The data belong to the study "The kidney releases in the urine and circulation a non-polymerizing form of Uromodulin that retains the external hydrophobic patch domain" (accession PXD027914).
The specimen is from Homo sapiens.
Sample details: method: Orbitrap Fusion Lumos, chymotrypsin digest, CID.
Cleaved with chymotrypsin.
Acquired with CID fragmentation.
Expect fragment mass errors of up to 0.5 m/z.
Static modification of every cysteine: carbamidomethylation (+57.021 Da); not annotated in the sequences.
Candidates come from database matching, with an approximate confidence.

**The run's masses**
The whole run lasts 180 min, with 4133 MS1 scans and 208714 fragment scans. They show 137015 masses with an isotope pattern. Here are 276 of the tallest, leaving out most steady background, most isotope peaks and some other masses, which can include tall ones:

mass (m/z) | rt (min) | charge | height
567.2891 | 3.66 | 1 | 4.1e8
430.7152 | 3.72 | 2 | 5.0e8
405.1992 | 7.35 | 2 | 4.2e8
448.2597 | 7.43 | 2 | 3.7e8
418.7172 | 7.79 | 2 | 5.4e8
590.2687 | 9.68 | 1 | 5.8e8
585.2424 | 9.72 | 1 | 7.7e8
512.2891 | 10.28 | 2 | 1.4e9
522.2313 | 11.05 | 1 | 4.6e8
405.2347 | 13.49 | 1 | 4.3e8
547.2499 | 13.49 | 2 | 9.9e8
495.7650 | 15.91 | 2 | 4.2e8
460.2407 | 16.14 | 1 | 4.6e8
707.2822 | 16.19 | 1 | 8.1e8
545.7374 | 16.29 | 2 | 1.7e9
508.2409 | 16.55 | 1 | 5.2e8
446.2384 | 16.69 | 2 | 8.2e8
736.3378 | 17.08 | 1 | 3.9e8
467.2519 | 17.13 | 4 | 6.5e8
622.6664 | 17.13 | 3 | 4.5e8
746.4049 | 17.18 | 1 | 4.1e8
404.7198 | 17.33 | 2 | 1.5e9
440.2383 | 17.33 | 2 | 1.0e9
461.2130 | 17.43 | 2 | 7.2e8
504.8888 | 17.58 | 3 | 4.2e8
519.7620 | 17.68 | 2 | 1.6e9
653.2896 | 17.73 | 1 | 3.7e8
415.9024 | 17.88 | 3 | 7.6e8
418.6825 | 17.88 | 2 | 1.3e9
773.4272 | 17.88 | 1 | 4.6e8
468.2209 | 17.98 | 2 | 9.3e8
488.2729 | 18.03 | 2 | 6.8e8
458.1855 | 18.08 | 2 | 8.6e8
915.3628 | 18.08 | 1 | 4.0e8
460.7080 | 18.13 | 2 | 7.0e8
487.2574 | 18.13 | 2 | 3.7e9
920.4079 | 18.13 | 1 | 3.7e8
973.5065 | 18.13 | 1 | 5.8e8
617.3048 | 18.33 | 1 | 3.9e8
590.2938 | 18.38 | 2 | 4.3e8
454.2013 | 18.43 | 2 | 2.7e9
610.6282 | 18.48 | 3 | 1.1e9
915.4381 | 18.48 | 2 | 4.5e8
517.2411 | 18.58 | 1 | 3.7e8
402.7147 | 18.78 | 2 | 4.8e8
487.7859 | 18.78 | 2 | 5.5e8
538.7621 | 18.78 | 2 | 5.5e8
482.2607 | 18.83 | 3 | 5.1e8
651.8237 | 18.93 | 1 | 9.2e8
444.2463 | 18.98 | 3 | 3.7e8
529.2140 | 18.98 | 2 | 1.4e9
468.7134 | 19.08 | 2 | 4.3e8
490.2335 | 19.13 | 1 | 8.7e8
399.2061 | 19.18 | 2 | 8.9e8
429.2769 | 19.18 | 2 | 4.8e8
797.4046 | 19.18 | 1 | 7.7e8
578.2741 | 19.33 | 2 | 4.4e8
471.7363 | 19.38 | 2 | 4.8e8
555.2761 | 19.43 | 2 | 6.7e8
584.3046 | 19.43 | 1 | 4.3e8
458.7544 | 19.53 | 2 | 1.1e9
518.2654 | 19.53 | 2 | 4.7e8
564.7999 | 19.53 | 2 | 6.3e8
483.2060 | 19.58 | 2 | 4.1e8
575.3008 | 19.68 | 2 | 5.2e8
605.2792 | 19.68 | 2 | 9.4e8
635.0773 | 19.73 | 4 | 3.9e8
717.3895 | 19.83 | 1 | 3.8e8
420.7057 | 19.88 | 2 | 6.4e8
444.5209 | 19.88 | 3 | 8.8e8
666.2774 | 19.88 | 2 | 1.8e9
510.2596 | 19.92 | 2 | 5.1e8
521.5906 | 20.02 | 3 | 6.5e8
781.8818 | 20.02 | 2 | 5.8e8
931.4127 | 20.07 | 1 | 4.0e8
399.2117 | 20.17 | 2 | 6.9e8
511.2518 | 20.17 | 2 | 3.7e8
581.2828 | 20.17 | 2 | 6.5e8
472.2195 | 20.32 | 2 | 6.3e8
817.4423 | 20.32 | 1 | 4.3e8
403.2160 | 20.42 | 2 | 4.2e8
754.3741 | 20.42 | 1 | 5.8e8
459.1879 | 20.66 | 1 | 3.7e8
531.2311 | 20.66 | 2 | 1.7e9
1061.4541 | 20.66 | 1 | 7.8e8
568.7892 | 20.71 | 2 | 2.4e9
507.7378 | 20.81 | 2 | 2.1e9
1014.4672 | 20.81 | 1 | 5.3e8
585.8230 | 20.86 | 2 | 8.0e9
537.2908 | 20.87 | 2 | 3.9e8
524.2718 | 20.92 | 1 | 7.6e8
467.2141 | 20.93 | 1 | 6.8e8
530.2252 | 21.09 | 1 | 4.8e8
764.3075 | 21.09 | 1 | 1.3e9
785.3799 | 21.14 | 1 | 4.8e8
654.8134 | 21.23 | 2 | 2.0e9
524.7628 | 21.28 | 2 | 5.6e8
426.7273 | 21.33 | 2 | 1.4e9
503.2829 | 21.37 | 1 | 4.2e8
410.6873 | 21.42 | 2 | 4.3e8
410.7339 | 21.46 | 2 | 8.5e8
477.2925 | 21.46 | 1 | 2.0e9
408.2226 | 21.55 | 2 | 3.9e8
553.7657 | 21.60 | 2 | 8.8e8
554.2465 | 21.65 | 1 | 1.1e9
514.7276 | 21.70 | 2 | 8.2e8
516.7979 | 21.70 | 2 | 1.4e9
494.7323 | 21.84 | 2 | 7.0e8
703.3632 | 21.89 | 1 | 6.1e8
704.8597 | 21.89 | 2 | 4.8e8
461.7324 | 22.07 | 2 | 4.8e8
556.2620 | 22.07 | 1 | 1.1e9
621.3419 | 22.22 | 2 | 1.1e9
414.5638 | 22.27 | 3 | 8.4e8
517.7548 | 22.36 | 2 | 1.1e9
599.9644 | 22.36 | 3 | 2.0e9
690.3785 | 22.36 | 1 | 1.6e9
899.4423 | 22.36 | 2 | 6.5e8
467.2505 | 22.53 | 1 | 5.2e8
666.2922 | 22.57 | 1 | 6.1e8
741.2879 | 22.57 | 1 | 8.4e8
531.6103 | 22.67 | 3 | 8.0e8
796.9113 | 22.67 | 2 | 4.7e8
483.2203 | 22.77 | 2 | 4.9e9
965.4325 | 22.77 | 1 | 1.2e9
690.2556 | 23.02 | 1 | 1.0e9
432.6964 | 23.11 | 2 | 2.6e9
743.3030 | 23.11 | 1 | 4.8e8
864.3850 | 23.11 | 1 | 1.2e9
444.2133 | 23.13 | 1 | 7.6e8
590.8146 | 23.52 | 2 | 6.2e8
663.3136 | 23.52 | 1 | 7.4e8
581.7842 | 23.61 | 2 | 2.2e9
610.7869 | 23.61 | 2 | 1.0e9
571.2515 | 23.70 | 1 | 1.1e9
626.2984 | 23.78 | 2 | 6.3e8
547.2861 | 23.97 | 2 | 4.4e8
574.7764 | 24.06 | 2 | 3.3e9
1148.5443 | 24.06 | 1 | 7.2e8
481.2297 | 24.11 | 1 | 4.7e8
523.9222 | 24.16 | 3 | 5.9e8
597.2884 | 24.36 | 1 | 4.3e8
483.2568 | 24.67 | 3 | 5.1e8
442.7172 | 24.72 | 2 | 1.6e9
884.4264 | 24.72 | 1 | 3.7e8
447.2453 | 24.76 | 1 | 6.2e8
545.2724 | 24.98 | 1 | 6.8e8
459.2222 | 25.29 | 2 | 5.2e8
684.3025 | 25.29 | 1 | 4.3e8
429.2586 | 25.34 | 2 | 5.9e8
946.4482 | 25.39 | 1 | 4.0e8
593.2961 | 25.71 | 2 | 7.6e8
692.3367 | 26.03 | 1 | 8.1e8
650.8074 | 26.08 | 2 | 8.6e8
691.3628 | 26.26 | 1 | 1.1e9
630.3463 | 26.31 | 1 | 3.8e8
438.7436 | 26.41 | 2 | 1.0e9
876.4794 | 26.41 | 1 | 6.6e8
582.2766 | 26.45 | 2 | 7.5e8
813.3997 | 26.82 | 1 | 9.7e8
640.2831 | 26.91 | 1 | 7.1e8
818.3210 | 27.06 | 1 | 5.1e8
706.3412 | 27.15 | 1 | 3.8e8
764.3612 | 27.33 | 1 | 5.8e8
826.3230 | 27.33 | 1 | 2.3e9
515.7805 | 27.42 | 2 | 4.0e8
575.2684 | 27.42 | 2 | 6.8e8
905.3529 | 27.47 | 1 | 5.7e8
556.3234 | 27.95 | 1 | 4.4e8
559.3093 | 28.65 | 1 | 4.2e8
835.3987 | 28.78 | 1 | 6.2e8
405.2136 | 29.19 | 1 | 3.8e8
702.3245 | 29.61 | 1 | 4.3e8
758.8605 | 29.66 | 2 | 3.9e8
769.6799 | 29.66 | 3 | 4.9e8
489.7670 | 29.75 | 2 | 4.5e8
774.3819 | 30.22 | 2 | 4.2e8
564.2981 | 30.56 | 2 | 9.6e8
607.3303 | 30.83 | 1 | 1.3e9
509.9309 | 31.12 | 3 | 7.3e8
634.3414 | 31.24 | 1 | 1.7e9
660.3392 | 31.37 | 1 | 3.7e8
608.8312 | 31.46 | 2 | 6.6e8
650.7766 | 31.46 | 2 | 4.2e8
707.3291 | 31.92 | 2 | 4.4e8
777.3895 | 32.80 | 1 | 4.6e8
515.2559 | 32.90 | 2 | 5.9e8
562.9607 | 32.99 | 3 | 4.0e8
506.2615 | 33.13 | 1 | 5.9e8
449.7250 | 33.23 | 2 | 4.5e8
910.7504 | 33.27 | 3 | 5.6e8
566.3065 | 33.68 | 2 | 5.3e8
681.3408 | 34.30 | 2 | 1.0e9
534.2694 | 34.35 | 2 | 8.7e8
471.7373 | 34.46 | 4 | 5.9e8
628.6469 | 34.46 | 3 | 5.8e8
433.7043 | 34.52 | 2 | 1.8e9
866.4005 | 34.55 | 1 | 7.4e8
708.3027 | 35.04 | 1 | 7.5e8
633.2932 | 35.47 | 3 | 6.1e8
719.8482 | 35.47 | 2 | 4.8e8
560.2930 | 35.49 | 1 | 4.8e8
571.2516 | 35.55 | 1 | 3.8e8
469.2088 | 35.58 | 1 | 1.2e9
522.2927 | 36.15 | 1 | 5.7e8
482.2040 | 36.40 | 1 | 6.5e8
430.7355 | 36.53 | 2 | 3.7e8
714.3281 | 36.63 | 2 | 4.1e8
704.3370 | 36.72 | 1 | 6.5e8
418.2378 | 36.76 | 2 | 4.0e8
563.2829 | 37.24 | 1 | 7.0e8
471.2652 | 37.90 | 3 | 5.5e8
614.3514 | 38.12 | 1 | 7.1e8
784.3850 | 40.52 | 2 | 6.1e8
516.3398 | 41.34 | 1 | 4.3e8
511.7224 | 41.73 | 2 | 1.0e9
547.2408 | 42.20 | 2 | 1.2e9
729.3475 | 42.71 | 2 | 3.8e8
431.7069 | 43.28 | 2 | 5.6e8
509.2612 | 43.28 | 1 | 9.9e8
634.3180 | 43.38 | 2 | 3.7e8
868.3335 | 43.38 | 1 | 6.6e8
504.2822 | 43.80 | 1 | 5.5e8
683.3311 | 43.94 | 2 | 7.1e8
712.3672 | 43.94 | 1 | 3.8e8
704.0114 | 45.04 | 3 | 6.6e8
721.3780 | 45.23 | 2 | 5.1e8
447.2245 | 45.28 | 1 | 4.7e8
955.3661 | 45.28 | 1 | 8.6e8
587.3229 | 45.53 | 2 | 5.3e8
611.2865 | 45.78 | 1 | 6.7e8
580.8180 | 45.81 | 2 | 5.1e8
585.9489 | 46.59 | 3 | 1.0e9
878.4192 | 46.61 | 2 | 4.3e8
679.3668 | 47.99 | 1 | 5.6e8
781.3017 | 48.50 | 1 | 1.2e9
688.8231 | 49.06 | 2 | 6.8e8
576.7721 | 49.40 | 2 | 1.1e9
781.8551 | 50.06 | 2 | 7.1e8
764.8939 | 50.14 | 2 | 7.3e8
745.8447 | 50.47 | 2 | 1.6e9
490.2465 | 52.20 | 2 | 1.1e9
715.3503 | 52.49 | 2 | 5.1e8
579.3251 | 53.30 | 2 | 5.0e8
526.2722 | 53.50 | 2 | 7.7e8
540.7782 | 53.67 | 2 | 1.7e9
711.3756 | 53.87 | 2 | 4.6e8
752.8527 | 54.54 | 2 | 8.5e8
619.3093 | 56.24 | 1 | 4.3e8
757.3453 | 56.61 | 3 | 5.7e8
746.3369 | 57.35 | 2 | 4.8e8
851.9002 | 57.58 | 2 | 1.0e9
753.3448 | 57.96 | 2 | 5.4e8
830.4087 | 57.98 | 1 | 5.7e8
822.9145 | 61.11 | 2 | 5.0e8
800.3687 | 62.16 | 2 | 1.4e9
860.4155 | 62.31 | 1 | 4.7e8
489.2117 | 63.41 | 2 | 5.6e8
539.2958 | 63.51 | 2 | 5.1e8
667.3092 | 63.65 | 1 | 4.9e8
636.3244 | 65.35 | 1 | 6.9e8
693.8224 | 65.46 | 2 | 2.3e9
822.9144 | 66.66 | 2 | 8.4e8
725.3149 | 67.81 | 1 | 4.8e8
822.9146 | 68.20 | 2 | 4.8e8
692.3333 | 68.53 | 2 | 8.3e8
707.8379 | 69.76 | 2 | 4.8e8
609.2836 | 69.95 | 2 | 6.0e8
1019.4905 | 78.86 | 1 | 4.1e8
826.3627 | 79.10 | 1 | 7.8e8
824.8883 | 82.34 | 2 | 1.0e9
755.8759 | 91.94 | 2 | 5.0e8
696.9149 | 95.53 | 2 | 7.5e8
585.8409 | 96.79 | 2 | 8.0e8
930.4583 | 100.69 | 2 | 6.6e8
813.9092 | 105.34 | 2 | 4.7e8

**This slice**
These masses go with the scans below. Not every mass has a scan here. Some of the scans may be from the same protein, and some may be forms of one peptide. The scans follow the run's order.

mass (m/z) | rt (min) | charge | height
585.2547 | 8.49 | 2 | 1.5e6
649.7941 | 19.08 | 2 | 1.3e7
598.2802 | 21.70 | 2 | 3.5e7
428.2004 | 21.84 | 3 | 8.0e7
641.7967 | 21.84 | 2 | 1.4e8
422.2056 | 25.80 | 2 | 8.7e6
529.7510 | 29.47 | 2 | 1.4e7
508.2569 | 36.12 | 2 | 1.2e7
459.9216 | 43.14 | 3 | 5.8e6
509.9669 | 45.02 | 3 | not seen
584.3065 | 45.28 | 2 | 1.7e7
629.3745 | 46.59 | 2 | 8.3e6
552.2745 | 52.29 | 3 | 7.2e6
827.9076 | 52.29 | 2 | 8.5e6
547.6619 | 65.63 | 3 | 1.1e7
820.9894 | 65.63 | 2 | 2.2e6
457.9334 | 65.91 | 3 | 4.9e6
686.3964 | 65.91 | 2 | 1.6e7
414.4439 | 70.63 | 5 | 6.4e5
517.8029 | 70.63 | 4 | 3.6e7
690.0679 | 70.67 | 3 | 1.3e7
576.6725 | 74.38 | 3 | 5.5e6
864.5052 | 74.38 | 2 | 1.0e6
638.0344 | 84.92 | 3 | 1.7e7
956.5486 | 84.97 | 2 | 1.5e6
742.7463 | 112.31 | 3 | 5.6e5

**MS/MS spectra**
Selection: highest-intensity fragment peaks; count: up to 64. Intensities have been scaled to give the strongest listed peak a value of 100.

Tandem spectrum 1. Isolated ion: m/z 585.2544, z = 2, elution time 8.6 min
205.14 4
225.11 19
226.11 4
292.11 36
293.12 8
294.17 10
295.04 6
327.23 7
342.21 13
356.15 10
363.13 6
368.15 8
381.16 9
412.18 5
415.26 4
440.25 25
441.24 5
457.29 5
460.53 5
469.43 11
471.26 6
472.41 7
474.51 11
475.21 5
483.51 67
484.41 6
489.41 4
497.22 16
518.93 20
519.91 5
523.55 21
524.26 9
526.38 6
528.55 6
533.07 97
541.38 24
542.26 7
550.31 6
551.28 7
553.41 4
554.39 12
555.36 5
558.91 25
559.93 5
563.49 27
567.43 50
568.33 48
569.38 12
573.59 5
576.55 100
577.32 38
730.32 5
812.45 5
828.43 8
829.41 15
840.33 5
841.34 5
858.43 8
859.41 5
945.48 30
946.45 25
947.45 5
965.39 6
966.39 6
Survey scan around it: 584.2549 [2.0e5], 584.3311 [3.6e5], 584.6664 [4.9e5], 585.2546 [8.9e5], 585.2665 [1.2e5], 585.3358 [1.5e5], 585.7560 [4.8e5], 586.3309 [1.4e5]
Candidate peptides:
1. SHSQMQEHVS (confidence 99%)
Assignments: [(205.14, "y2"), (225.11, "b2"), (294.17, "b3-H2O"), (342.21, "y3"), (412.18, "a4"), (440.25, "b4"), (441.24, "b4 isotope"), (471.26, "y4"), (483.51, "b8++"), (533.07, "b9++ or y9-H2O++"), (576.55, "p-H2O++"), (730.32, "y6"), (828.43, "b7"), (840.33, "y7-H2O"), (858.43, "y7"), (859.41, "y7 isotope"), (945.48, "y8"), (965.39, "b8")]

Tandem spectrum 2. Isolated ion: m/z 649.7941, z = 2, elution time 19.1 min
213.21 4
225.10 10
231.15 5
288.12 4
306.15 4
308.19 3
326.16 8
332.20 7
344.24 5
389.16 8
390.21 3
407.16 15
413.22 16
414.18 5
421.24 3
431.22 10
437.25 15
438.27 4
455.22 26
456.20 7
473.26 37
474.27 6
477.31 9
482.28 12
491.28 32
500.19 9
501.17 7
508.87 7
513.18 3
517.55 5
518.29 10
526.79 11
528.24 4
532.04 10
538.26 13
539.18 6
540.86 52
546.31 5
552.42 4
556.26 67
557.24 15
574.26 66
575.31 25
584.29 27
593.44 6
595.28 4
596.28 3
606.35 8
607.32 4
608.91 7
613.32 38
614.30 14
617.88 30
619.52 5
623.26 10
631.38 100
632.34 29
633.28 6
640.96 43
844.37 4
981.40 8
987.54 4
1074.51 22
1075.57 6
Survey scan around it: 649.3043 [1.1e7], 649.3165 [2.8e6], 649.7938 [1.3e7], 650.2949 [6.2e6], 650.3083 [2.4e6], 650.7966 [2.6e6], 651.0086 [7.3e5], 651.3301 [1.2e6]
Against scan 1, this peptide measures about 129.08 Da heavier. The peaks in common include that scan's b2. Shifted by that mass: that scan's y7 to 987.54 (y8 here), y8 to 1074.51 (y9 here).
Candidate peptides:
1. SHSQM[+15.9949]QEHVSL (confidence 99%)
Assignments: [(225.10, "b2"), (437.25, "y4-H2O"), (438.27, "y4-H2O isotope"), (455.22, "y4"), (456.20, "y4 isotope"), (491.28, "b8++"), (540.86, "b9++"), (584.29, "y5"), (606.35, "y10++"), (640.96, "p-H2O++"), (844.37, "b7"), (981.40, "b8"), (987.54, "y8"), (1074.51, "y9"), (1075.57, "y9 isotope")]

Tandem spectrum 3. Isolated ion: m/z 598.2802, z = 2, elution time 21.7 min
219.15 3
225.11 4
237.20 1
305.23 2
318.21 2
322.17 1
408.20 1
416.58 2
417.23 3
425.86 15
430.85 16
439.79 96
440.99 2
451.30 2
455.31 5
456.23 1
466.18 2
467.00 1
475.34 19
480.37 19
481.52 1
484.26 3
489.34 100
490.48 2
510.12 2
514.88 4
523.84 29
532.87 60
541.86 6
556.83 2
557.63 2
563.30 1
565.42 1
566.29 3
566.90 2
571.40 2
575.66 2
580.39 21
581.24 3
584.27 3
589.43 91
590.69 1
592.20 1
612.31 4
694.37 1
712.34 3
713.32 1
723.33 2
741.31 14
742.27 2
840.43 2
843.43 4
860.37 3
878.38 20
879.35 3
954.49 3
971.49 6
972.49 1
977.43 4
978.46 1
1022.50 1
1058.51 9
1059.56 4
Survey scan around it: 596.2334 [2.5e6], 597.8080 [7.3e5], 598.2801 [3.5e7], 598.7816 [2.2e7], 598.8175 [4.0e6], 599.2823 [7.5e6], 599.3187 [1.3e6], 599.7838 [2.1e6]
Relative to scan 2, this peptide measures about 103.03 Da lighter. The peaks in common include scan 2's y4. Shifted by that mass, divided by the ion's charge: scan 2's b7 to 741.31 (b6 here), b8 to 878.38 (b7 here), b8++ to 439.79 (b7++ here), b9++ to 489.34 (b8++ here), y9 to 971.49 (y8 here).
Candidate peptides:
1. HSQMQEHVSL (confidence 99%)
Assignments: [(219.15, "y2"), (225.11, "b2"), (318.21, "y3"), (430.85, "b7-H2O++"), (439.79, "b7++"), (455.31, "y4"), (466.18, "b4-H2O"), (480.37, "b8-H2O++"), (484.26, "b4"), (489.34, "b8++"), (523.84, "b9-H2O++"), (532.87, "b9++"), (566.29, "y5-H2O"), (589.43, "p-H2O++"), (612.31, "b5"), (712.34, "y6"), (723.33, "b6-H2O"), (741.31, "b6"), (742.27, "b6 isotope"), (843.43, "y7"), (860.37, "b7-H2O"), (878.38, "b7"), (879.35, "b7 isotope"), (954.49, "y8-NH3"), (971.49, "y8"), (972.49, "y8 isotope"), (977.43, "b8"), (978.46, "b8 isotope"), (1058.51, "y9"), (1059.56, "y9 isotope")]

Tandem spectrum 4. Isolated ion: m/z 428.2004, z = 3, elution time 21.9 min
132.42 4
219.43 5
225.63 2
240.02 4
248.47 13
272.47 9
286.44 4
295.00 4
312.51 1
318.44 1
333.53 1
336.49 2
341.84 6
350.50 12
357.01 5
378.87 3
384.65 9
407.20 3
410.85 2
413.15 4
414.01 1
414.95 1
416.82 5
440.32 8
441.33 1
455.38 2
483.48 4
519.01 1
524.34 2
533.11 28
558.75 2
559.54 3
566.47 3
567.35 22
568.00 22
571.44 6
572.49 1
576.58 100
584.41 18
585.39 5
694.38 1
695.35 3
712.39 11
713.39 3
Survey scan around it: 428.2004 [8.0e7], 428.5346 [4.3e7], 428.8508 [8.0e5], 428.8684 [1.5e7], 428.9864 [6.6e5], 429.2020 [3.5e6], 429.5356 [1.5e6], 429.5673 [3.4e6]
Against scan 2, this peptide measures about 15.99 Da lighter. Recurring here: scan 2's y5. Moved by the same mass, divided by the ion's charge: scan 2's b8++ to 483.48, b9++ to 533.11.
Candidate peptides:
1. SHSQMQEHVSL (confidence 99%)
Assignments: [(132.42, "y1"), (219.43, "y2"), (286.44, "b5++"), (350.50, "b6++"), (357.01, "y6++"), (384.65, "b10+++"), (440.32, "b4"), (441.33, "b4 isotope"), (483.48, "b8++"), (533.11, "b9++"), (566.47, "y5-H2O"), (567.35, "b10-H2O++"), (571.44, "b5"), (572.49, "b5 isotope"), (576.58, "b10++"), (584.41, "y5"), (585.39, "y5 isotope"), (712.39, "y6"), (713.39, "y6 isotope")]

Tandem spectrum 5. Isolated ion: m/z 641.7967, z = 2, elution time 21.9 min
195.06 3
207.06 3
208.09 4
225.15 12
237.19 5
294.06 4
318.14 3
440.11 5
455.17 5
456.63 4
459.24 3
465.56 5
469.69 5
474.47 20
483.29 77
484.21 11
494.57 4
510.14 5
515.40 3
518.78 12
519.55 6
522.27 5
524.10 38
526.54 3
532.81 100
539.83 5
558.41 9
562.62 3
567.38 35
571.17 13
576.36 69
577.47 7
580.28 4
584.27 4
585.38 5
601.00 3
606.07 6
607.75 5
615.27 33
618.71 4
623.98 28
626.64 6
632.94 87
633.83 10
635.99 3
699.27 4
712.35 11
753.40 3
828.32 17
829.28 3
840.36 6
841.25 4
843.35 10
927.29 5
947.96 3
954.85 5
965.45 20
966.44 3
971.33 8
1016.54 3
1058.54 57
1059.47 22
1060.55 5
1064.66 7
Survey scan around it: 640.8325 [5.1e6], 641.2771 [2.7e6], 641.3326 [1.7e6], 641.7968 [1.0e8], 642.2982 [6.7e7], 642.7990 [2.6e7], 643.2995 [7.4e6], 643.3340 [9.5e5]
The same neutral mass as scan 4, at another charge and at about the same time. Shared peaks include that scan's b4, b5, b8++, b9++, b10++, y5 and y6.
Candidate peptides:
1. SHSQMQEHVSL (confidence 99%)
Assignments: [(207.06, "b2-H2O"), (225.15, "b2"), (294.06, "b3-H2O"), (318.14, "y3"), (440.11, "b4"), (455.17, "y4"), (483.29, "b8++"), (532.81, "b9++"), (571.17, "b5"), (576.36, "b10++"), (584.27, "y5"), (632.94, "p-H2O++"), (699.27, "b6"), (712.35, "y6"), (828.32, "b7"), (829.28, "b7 isotope"), (843.35, "y7"), (965.45, "b8"), (966.44, "b8 isotope"), (971.33, "y8"), (1058.54, "y9"), (1059.47, "y9 isotope")]

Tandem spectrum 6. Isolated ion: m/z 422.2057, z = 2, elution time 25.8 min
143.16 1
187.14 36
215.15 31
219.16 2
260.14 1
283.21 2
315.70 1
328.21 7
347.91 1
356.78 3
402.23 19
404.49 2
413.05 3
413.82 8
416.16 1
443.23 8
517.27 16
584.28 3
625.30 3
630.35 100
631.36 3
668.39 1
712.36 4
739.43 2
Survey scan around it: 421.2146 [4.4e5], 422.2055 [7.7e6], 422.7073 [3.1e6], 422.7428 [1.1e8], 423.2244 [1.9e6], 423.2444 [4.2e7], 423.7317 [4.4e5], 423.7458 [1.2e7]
Candidate peptides:
1. MQEHVSL (confidence 45%)
Assignments: [(219.16, "y2"), (260.14, "b2"), (584.28, "y5"), (625.30, "b5")]

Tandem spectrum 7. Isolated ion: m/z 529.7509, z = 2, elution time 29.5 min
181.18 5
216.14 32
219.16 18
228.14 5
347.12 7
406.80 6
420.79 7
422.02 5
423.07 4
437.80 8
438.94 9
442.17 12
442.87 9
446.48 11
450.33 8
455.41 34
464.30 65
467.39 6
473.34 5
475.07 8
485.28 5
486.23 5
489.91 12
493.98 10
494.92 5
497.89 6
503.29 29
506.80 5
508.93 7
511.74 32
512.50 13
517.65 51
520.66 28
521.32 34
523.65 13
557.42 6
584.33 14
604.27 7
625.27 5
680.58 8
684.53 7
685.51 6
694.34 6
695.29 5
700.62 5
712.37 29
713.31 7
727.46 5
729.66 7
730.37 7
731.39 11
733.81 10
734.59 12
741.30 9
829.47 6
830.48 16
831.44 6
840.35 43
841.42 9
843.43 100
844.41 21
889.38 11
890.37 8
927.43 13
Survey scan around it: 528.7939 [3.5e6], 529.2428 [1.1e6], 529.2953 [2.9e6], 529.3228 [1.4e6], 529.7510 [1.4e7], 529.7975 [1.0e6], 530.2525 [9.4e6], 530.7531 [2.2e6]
Against scan 3, the neutral mass is about 137.06 Da lighter. Shared peaks include scan 3's y2, y4, y6 and y7. Moved by the same mass, divided by the ion's charge: that scan's b4 to 347.12 (b3 here), b6 to 604.27 (b5 here), b7 to 741.30 (b6 here), b8 to 840.35 (b7 here), b9++ to 464.30 (b8++ here).
Candidate peptides:
1. SQMQEHVSL (confidence 99%)
Assignments: [(216.14, "b2"), (219.16, "y2"), (228.14, "y4++"), (347.12, "b3"), (455.41, "y4"), (464.30, "b8++"), (486.23, "y8++"), (520.66, "p-H2O++"), (584.33, "y5"), (604.27, "b5"), (694.34, "y6-H2O"), (712.37, "y6"), (741.30, "b6"), (840.35, "b7"), (841.42, "b7 isotope"), (843.43, "y7"), (844.41, "y7 isotope"), (927.43, "b8")]

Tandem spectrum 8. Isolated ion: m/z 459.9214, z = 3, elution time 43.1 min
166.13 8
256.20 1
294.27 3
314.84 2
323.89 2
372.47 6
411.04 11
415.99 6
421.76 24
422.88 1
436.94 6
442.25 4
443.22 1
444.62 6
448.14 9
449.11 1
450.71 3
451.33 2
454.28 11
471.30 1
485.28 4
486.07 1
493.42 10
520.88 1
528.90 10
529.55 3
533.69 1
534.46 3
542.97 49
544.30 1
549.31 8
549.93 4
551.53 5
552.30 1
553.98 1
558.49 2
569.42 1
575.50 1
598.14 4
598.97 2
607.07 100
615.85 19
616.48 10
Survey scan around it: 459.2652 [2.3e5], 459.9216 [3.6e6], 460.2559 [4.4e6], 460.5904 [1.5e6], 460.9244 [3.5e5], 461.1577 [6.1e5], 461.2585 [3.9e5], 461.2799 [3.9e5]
Candidate peptides:
1. DRLSRDELVKF (confidence 99%)
Assignments: [(166.13, "y1"), (294.27, "y2"), (372.47, "b6++"), (421.76, "y10+++"), (436.94, "b7++"), (493.42, "b8++"), (542.97, "b9++"), (607.07, "b10++")]

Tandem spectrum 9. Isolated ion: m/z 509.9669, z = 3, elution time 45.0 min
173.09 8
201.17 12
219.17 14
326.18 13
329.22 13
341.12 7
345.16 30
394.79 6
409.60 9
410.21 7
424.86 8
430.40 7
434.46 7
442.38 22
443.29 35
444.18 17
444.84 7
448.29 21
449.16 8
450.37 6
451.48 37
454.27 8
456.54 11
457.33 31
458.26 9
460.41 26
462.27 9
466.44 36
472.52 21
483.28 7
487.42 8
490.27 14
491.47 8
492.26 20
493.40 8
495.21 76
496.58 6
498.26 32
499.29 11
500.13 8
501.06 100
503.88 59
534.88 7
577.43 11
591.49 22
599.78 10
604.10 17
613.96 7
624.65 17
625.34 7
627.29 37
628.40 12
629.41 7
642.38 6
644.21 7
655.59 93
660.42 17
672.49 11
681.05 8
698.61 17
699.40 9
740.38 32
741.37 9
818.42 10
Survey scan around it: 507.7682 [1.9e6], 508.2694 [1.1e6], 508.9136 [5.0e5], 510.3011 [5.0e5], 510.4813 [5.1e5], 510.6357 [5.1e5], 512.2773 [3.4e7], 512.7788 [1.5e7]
Candidate peptides:
1. RNVQELKEAIKSL (confidence 99%)
Assignments: [(201.17, "y2-H2O"), (219.17, "y2"), (329.22, "y3-H2O"), (394.79, "y7++"), (442.38, "y8-H2O++ or y4-H2O"), (451.48, "y8++"), (460.41, "y4"), (466.44, "b12+++"), (490.27, "b8-H2O++"), (498.26, "b4"), (503.88, "p-H2O+++"), (534.88, "b9++"), (591.49, "b10++"), (627.29, "b5"), (628.40, "b5 isotope"), (642.38, "y6-H2O"), (655.59, "b11++"), (660.42, "y6"), (740.38, "b6"), (741.37, "b6 isotope")]

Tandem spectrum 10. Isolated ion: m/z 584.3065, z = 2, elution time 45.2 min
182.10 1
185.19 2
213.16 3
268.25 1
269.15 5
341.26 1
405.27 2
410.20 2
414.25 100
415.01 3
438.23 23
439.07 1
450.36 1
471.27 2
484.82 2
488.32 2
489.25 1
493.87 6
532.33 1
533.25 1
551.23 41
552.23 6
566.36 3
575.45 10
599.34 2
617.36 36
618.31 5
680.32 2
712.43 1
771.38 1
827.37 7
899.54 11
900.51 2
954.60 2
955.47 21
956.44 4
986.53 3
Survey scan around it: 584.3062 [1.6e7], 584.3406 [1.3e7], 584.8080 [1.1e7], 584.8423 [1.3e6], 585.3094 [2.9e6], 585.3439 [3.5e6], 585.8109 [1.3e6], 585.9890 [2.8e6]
Candidate peptides:
1. LVKFEPGQSY (confidence 99%)
Assignments: [(182.10, "y1"), (213.16, "b2"), (269.15, "y2"), (493.87, "b9++"), (551.23, "y5"), (552.23, "y5 isotope"), (575.45, "p-H2O++"), (617.36, "b5"), (618.31, "b5 isotope"), (680.32, "y6"), (827.37, "y7"), (899.54, "b8"), (900.51, "b8 isotope"), (955.47, "y8"), (956.44, "y8 isotope"), (986.53, "b9")]

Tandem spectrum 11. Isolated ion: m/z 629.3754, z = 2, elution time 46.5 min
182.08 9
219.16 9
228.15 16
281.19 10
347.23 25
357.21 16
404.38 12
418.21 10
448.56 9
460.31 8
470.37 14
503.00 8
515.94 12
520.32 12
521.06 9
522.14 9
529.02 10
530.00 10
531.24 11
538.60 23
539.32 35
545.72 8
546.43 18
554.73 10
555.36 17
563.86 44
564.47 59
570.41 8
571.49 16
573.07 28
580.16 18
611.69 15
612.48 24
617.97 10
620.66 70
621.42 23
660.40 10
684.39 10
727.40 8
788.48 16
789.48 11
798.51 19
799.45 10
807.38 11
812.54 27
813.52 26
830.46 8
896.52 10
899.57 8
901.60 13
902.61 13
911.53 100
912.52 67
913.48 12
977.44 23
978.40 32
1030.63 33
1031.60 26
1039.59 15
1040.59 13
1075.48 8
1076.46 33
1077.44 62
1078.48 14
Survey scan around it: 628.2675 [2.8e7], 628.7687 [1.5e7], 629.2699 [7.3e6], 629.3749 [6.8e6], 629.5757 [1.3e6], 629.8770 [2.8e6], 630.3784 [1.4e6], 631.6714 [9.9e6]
Relative to scan 9, this peptide measures about 270.14 Da lighter. Recurring here: scan 9's y2, y4 and y6. Shifted by that mass: scan 9's b4 to 228.15 (b2 here), b5 to 357.21 (b3 here), b6 to 470.37 (b4 here).
Candidate peptides:
1. VQELKEAIKSL (confidence 99%)
Assignments: [(219.16, "y2"), (228.15, "b2"), (347.23, "y3"), (357.21, "b3"), (460.31, "y4"), (470.37, "b4"), (515.94, "y9++"), (531.24, "y5"), (563.86, "b10++"), (570.41, "a5"), (620.66, "p-H2O++"), (660.40, "y6"), (727.40, "b6"), (788.48, "y7"), (789.48, "y7 isotope"), (798.51, "b7"), (799.45, "b7 isotope"), (901.60, "y8"), (911.53, "b8"), (912.52, "b8 isotope"), (1030.63, "y9"), (1031.60, "y9 isotope"), (1039.59, "b9")]

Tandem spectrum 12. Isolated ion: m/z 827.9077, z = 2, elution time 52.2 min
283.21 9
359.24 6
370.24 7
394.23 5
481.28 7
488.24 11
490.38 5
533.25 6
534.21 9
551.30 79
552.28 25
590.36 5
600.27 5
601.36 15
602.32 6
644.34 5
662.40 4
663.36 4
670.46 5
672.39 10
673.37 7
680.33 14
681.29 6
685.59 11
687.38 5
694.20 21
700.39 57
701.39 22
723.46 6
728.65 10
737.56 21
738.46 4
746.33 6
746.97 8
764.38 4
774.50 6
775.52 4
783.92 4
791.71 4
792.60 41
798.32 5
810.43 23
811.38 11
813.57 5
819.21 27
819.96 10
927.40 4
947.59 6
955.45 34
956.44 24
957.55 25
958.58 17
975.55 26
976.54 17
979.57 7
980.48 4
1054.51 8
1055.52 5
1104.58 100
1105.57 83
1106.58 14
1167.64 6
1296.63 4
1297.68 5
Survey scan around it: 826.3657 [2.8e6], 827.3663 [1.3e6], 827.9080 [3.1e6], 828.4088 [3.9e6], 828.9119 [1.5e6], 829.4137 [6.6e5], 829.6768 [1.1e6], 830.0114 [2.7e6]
Compared with scan 10, this peptide measures about 487.20 Da heavier. Recurring here: that scan's y5, y6 and y8. Moved by the same mass, divided by the ion's charge: that scan's b2 to 700.39 (b6 here), b5 to 1104.58 (b9 here), b9++ to 737.56 (b13++ here).
Candidate peptides:
1. SRDELVKFEPGQSY (confidence 99%)
Assignments: [(359.24, "b3"), (488.24, "b4"), (533.25, "y5-H2O"), (534.21, "y5-NH3"), (551.30, "y5"), (552.28, "y5 isotope"), (601.36, "b5"), (602.32, "b5 isotope"), (662.40, "y6-H2O"), (672.39, "a6"), (680.33, "y6"), (681.29, "y6 isotope"), (700.39, "b6"), (701.39, "b6 isotope"), (737.56, "b13++"), (810.43, "b7-H2O"), (811.38, "b7-H2O isotope"), (819.21, "p-H2O++"), (947.59, "a8"), (955.45, "y8"), (956.44, "y8 isotope"), (957.55, "b8-H2O"), (958.58, "b8-H2O isotope"), (975.55, "b8"), (976.54, "b8 isotope"), (1054.51, "y9"), (1055.52, "y9 isotope"), (1104.58, "b9"), (1105.57, "b9 isotope"), (1167.64, "y10"), (1296.63, "y11")]

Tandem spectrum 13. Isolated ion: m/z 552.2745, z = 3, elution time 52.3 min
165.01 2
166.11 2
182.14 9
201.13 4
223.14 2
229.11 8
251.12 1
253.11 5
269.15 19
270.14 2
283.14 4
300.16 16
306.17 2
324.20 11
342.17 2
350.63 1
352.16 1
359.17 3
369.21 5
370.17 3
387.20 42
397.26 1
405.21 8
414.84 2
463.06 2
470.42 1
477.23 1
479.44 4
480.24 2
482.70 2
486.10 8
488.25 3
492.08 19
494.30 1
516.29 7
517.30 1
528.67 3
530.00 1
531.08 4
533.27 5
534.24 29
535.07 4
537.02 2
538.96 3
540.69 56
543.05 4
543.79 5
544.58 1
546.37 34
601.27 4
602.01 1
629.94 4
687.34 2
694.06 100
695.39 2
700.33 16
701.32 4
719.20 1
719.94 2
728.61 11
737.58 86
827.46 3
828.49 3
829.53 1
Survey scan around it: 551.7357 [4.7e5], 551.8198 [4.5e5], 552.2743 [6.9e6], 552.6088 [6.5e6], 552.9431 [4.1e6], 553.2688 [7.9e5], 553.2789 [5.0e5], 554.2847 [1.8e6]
Same neutral mass as scan 12, at another charge and at about the same time. Shared peaks include that scan's b3, b6 and b13++.
Candidate peptides:
1. SRDELVKFEPGQSY (confidence 99%)
Assignments: [(182.14, "y1"), (269.15, "y2"), (342.17, "b3-NH3"), (359.17, "b3"), (492.08, "b13+++"), (533.27, "y5-H2O"), (534.24, "y5-NH3"), (535.07, "y5-NH3 isotope"), (546.37, "p-H2O+++"), (629.94, "b11++"), (694.06, "b12++"), (700.33, "b6"), (701.32, "b6 isotope"), (728.61, "b13-H2O++"), (737.58, "b13++"), (827.46, "y7")]

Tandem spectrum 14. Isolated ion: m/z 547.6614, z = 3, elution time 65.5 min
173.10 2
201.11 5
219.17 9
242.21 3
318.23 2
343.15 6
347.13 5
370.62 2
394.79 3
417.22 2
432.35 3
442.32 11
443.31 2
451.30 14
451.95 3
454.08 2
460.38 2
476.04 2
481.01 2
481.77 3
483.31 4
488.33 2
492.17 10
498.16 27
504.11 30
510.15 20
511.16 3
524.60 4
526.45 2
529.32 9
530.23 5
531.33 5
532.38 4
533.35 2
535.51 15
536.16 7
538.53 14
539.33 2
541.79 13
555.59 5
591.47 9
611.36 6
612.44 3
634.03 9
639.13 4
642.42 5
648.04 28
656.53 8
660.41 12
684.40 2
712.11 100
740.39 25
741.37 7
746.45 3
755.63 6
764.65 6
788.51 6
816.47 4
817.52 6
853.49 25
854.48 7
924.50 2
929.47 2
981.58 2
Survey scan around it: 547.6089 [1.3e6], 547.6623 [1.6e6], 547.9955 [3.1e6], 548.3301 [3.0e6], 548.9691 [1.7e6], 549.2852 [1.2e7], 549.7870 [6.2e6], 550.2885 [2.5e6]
Against scan 9, the neutral mass is about 113.08 Da heavier. Recurring here: that scan's y2, y4, y6 and y8++. Moved by the same mass, divided by the ion's charge: scan 9's b4 to 611.36 (b5 here), b5 to 740.39 (b6 here), b6 to 853.49 (b7 here), b9++ to 591.47 (b10++ here), b10++ to 648.04 (b11++ here).
Candidate peptides:
1. IRNVQELKEAIKSL (confidence 99%)
Assignments: [(201.11, "y2-H2O"), (219.17, "y2"), (347.13, "y3"), (442.32, "y4-H2O or y8-H2O++"), (451.30, "y8++"), (460.38, "y4"), (483.31, "b4"), (504.11, "b13+++ or y13-H2O+++"), (510.15, "y13+++"), (531.33, "y5"), (541.79, "p-H2O+++"), (591.47, "b10++"), (611.36, "b5"), (612.44, "b5 isotope"), (642.42, "y6-H2O"), (648.04, "b11++"), (660.41, "y6"), (712.11, "b12++"), (740.39, "b6"), (741.37, "b6 isotope"), (764.65, "y13++"), (788.51, "y7"), (853.49, "b7"), (854.48, "b7 isotope"), (981.58, "b8")]

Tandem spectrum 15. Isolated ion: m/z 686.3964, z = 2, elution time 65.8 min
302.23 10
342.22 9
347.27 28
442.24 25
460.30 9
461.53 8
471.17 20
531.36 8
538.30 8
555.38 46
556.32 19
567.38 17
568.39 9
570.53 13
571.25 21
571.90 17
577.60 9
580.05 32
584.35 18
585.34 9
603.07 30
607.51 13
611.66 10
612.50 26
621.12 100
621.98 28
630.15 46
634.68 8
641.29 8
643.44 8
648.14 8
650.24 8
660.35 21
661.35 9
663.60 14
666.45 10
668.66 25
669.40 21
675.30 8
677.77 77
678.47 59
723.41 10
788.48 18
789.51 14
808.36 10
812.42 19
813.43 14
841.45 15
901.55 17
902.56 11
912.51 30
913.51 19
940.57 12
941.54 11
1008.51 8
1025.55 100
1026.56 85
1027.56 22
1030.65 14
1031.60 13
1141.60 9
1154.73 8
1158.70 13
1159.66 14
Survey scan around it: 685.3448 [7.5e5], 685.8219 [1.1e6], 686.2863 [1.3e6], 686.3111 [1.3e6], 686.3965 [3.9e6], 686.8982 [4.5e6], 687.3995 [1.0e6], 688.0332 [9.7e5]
Compared with scan 11, this peptide measures about 114.04 Da heavier. The peaks in common include that scan's y3, y4, y5, y6, y7, y8 and y9. Moved by the same mass: that scan's b2 to 342.22 (b3 here), b3 to 471.17 (b4 here), b4 to 584.35 (b5 here), b6 to 841.45 (b7 here), b7 to 912.51 (b8 here).
Candidate peptides:
1. NVQELKEAIKSL (confidence 99%)
Assignments: [(342.22, "b3"), (347.27, "y3"), (460.30, "y4"), (471.17, "b4"), (531.36, "y5"), (580.05, "y10++"), (584.35, "b5"), (585.34, "b5 isotope"), (621.12, "b11++"), (660.35, "y6"), (661.35, "y6 isotope"), (677.77, "p-H2O++"), (788.48, "y7"), (841.45, "b7"), (901.55, "y8"), (902.56, "y8 isotope"), (912.51, "b8"), (913.51, "b8 isotope"), (1008.51, "b9-NH3"), (1025.55, "b9"), (1030.65, "y9"), (1141.60, "y10-NH3"), (1158.70, "y10")]

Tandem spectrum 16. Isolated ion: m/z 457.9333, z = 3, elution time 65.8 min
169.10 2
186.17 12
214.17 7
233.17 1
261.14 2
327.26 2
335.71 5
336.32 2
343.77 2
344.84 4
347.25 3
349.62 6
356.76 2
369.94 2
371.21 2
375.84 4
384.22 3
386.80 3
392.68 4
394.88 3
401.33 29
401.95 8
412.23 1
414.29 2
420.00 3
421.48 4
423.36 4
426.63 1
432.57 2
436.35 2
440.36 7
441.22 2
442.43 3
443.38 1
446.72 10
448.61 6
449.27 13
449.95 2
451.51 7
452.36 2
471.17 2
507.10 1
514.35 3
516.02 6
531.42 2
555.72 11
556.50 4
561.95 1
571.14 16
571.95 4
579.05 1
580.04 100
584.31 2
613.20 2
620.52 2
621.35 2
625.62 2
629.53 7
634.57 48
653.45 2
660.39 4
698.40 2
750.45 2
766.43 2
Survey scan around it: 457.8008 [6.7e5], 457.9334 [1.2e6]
The same neutral mass as scan 15, at another charge and at about the same time. The peaks in common include that scan's b4, b5, y3, y5, y6 and y10++.
Candidate peptides:
1. NVQELKEAIKSL (confidence 99%)
Assignments: [(186.17, "a2"), (214.17, "b2"), (347.25, "y3"), (356.76, "b6++"), (394.88, "y7++"), (451.51, "y8++"), (471.17, "b4"), (516.02, "y9++"), (531.42, "y5"), (571.14, "y10-H2O++ or y10-NH3++"), (580.04, "y10++"), (584.31, "b5"), (629.53, "y11++"), (660.39, "y6")]

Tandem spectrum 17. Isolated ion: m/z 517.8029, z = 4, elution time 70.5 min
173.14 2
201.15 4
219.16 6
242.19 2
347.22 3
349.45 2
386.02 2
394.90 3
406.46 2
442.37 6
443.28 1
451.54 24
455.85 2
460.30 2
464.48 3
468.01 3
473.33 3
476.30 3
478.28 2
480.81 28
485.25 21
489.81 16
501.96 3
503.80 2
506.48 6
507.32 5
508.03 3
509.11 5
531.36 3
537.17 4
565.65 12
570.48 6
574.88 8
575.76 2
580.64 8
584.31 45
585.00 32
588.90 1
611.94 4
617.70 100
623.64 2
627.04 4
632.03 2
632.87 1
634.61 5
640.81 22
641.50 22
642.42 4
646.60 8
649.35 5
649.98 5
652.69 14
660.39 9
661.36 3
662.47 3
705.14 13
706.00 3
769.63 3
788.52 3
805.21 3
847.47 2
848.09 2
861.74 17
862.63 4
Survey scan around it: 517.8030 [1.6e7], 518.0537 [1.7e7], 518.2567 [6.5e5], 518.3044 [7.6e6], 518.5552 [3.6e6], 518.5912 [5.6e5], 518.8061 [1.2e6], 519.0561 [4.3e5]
Relative to scan 14, this peptide measures about 427.22 Da heavier. Shared peaks include that scan's y2, y3, y5, y6, y7 and y8++. Shifted by that mass, divided by the ion's charge: that scan's b11++ to 861.74 (b15++ here).
Candidate peptides:
1. RSPSIRNVQELKEAIKSL (confidence 99%)
Assignments: [(201.15, "y2-H2O"), (219.16, "y2"), (347.22, "y3"), (451.54, "y8++"), (531.36, "y5"), (574.88, "b15+++"), (584.31, "b10++"), (617.70, "b16+++"), (640.81, "b11++"), (660.39, "y6"), (661.36, "y6 isotope"), (705.14, "b12++"), (769.63, "b13++"), (788.52, "y7"), (861.74, "b15++")]

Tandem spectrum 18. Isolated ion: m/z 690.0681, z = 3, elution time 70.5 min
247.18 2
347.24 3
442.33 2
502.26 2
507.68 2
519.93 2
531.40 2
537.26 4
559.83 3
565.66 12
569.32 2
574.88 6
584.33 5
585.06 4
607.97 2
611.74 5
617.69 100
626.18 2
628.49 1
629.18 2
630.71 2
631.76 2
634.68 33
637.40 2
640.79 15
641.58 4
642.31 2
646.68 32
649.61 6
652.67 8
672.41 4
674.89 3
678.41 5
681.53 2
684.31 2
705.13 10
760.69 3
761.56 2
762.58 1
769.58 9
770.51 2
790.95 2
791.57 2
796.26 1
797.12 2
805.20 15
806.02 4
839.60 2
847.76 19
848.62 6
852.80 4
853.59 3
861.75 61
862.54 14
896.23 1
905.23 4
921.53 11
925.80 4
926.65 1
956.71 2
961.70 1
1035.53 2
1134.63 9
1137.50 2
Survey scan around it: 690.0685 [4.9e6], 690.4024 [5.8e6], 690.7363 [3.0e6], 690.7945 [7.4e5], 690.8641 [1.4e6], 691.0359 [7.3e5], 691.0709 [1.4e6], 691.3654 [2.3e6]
Same neutral mass as scan 17, in a different charge state and at about the same time. Recurring here: scan 17's b10++, b11++, b12++, b13++, b15++, b16+++ and y3.
Candidate peptides:
1. RSPSIRNVQELKEAIKSL (confidence 99%)
Assignments: [(347.24, "y3"), (584.33, "b10++"), (617.69, "b16+++"), (640.79, "b11++"), (646.68, "b17+++"), (684.31, "p-H2O+++"), (705.13, "b12++"), (769.58, "b13++"), (805.20, "b14++"), (861.75, "b15++"), (925.80, "b16++")]

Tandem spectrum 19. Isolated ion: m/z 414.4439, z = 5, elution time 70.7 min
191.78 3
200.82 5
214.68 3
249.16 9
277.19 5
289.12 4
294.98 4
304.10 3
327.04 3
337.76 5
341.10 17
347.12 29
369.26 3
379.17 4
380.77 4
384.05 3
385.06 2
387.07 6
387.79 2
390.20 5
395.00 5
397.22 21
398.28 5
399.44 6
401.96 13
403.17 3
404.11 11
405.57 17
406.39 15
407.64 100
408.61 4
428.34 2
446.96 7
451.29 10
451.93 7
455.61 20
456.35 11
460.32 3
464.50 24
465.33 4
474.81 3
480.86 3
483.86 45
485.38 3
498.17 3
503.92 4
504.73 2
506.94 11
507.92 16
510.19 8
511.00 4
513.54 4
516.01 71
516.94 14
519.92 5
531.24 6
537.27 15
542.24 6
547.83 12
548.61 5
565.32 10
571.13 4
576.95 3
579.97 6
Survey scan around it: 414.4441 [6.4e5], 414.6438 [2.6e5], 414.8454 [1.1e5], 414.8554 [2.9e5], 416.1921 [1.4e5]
Same neutral mass as scan 17, in a different charge state and at about the same time. Shared peaks include scan 17's y3, y5 and y8++.
Candidate peptides:
1. RSPSIRNVQELKEAIKSL (confidence 99%)
Assignments: [(341.10, "b3"), (347.12, "y3"), (451.29, "y8++"), (455.61, "b8++"), (460.32, "y4"), (516.01, "y9++"), (531.24, "y5"), (547.83, "y14+++")]

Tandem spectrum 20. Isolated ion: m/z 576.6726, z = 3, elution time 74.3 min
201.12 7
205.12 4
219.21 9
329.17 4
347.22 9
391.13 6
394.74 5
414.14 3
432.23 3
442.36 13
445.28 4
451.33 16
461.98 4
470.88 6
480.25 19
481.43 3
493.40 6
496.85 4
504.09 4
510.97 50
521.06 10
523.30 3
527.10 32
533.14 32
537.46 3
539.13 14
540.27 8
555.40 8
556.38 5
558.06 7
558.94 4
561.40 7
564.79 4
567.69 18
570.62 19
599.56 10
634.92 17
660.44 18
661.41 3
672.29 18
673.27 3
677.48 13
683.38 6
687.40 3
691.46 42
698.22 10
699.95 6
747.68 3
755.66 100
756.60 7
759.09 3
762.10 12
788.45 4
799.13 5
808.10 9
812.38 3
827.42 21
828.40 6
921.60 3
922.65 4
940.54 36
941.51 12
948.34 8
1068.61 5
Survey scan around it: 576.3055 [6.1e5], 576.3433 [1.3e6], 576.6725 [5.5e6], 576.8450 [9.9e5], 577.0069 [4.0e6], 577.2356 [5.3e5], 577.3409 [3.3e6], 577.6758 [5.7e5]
Compared with scan 14, the neutral mass is about 87.03 Da heavier. Shared peaks include scan 14's y2, y3, y6, y7 and y8++. Shifted by that mass, divided by the ion's charge: scan 14's b6 to 827.42 (b7 here), b7 to 940.54 (b8 here), b8 to 1068.61 (b9 here), b10++ to 634.92 (b11++ here), b11++ to 691.46 (b12++ here).
Candidate peptides:
1. SIRNVQELKEAIKSL (confidence 99%)
Assignments: [(219.21, "y2"), (347.22, "y3"), (394.74, "y7++"), (442.36, "y4-H2O or y8-H2O++"), (451.33, "y8++"), (470.88, "b8++"), (533.14, "b14+++"), (599.56, "b10++"), (634.92, "b11++"), (660.44, "y6"), (661.41, "y6 isotope"), (677.48, "y12-H2O++"), (691.46, "b12++"), (755.66, "b13++"), (788.45, "y7"), (799.13, "b14++"), (827.42, "b7"), (828.40, "b7 isotope"), (940.54, "b8"), (941.51, "b8 isotope"), (1068.61, "b9")]

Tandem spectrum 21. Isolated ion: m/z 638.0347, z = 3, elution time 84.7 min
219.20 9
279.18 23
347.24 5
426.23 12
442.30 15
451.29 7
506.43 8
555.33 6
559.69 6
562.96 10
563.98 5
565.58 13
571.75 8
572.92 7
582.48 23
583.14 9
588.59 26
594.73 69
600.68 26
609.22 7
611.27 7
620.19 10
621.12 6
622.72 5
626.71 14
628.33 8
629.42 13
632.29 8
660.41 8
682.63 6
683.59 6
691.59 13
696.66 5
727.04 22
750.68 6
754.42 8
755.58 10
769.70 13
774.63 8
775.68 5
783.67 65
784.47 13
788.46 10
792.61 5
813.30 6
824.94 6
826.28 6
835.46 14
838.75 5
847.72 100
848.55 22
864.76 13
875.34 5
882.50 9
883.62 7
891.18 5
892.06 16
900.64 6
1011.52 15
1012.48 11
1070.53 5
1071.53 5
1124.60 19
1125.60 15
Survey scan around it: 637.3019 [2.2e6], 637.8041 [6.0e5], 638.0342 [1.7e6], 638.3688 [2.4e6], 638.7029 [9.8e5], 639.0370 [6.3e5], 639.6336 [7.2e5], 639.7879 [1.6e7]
Compared with scan 18, the neutral mass is about 156.10 Da lighter. Recurring here: that scan's y3. Moved by the same mass, divided by the ion's charge: scan 18's b10++ to 506.43 (b9++ here), b11++ to 562.96 (b10++ here), b12++ to 626.71 (b11++ here), b13++ to 691.59 (b12++ here), b14++ to 727.04 (b13++ here).
Candidate peptides:
1. SPSIRNVQELKEAIKSL (confidence 99%)
Assignments: [(219.20, "y2"), (347.24, "y3"), (451.29, "y8++"), (506.43, "b9++"), (562.96, "b10++"), (565.58, "b15+++"), (594.73, "b16+++"), (626.71, "b11++"), (629.42, "y11++"), (660.41, "y6"), (691.59, "b12++"), (727.04, "b13++"), (754.42, "b7"), (755.58, "y13-H2O++"), (783.67, "b14++"), (788.46, "y7"), (847.72, "b15++"), (864.76, "y15++"), (882.50, "b8"), (891.18, "b16++"), (1011.52, "b9"), (1012.48, "b9 isotope"), (1124.60, "b10"), (1125.60, "b10 isotope")]

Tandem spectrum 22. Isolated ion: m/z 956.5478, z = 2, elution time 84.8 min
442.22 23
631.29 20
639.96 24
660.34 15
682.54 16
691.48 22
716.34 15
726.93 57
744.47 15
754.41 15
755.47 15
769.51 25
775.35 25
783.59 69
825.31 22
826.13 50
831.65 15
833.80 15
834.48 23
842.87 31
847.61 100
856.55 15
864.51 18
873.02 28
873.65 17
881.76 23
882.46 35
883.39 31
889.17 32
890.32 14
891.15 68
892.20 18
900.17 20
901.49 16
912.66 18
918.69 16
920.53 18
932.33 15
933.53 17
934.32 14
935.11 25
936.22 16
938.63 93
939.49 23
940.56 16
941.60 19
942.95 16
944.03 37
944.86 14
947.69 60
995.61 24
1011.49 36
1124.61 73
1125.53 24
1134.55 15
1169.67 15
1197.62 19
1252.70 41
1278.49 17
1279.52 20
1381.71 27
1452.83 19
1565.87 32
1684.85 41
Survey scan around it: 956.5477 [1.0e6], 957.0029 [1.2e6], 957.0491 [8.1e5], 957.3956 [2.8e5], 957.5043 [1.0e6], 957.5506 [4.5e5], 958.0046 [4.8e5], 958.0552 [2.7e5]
The same neutral mass as scan 21, in a different charge state and at about the same time. Recurring here: scan 21's b9, b10, b12++, b13++, b14++, b15++, b16++ and y6.
Candidate peptides:
1. SPSIRNVQELKEAIKSL (confidence 99%)
Assignments: [(660.34, "y6"), (691.48, "b12++"), (726.93, "b13++"), (754.41, "b7"), (783.59, "b14++"), (847.61, "b15++"), (864.51, "y15++ or b8-H2O"), (882.46, "b8"), (891.15, "b16++"), (901.49, "y8"), (947.69, "p-H2O++"), (1011.49, "b9"), (1124.61, "b10"), (1125.53, "b10 isotope"), (1252.70, "b11"), (1381.71, "b12"), (1452.83, "b13"), (1565.87, "b14")]

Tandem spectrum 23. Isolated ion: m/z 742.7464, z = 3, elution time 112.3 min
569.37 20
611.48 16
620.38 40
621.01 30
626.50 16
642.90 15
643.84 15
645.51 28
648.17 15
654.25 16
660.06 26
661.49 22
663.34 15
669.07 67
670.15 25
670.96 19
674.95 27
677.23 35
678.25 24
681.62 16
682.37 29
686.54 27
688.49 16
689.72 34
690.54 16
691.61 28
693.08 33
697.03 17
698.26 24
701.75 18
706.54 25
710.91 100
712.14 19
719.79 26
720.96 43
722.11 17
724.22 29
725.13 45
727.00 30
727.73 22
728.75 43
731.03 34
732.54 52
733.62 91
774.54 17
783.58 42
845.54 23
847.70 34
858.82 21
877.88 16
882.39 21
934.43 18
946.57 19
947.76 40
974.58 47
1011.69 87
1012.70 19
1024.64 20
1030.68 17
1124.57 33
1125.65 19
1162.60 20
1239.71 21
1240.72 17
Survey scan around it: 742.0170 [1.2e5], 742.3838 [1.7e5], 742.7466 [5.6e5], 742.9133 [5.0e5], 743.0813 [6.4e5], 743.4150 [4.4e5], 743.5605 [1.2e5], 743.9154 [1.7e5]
Relative to scan 21, this peptide measures about 314.14 Da heavier. The peaks in common include scan 21's b10, b12++, b13++, b14++ and b15++. Shifted by that mass: that scan's y3 to 661.49 (y5 here), y6 to 974.58 (y8 here).
Candidate peptides:
1. SPSIRNVQELKEAIKSLQW (confidence 99%)
Assignments: [(661.49, "y5"), (691.61, "b12++"), (727.00, "b13++"), (774.54, "y6"), (783.58, "b14++"), (845.54, "y7"), (847.70, "b15++"), (947.76, "b17++"), (974.58, "y8"), (1011.69, "b18++ or b9"), (1124.57, "b10"), (1125.65, "b10 isotope")]

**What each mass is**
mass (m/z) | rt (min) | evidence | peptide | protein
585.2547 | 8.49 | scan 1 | SHSQMQEHVS | COL6A1
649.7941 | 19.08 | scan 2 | SHSQM[+15.9949]QEHVSL | COL6A1
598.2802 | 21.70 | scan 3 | HSQMQEHVSL | COL6A1
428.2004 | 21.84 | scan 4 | SHSQMQEHVSL | COL6A1
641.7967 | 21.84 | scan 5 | SHSQMQEHVSL | COL6A1
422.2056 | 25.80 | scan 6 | MQEHVSL (only a guess) | COL6A1, if the peptide is right
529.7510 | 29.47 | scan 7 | SQMQEHVSL | COL6A1
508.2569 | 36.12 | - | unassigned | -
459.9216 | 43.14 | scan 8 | DRLSRDELVKF | COL6A1
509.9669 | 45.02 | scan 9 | RNVQELKEAIKSL | COL6A1
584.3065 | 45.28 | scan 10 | LVKFEPGQSY | COL6A1
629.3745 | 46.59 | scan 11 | VQELKEAIKSL | COL6A1
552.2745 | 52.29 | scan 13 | SRDELVKFEPGQSY | COL6A1
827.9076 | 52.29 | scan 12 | SRDELVKFEPGQSY | COL6A1
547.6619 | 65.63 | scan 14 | IRNVQELKEAIKSL | COL6A1
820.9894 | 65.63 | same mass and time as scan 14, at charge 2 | IRNVQELKEAIKSL | COL6A1
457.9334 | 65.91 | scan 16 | NVQELKEAIKSL | COL6A1
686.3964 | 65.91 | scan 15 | NVQELKEAIKSL | COL6A1
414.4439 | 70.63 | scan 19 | RSPSIRNVQELKEAIKSL | COL6A1
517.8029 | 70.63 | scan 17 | RSPSIRNVQELKEAIKSL | COL6A1
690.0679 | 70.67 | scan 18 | RSPSIRNVQELKEAIKSL | COL6A1
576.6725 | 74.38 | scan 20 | SIRNVQELKEAIKSL | COL6A1
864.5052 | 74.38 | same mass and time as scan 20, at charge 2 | SIRNVQELKEAIKSL | COL6A1
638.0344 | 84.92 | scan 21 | SPSIRNVQELKEAIKSL | COL6A1
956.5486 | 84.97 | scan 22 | SPSIRNVQELKEAIKSL | COL6A1
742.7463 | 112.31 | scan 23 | SPSIRNVQELKEAIKSLQW | COL6A1

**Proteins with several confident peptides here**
- Scans 1, 2, 3, 4, 5, 7, 8, 9, 10, 11, 12, 13, 14, 15, 16, 17, 18, 19, 20, 21, 22 and 23: 15 peptides of Collagen alpha-1(VI) chain (COL6A1, P12109). These scans cover residues 643-659 and 666-696 of its 1028 residues. Scan 6 may belong here too.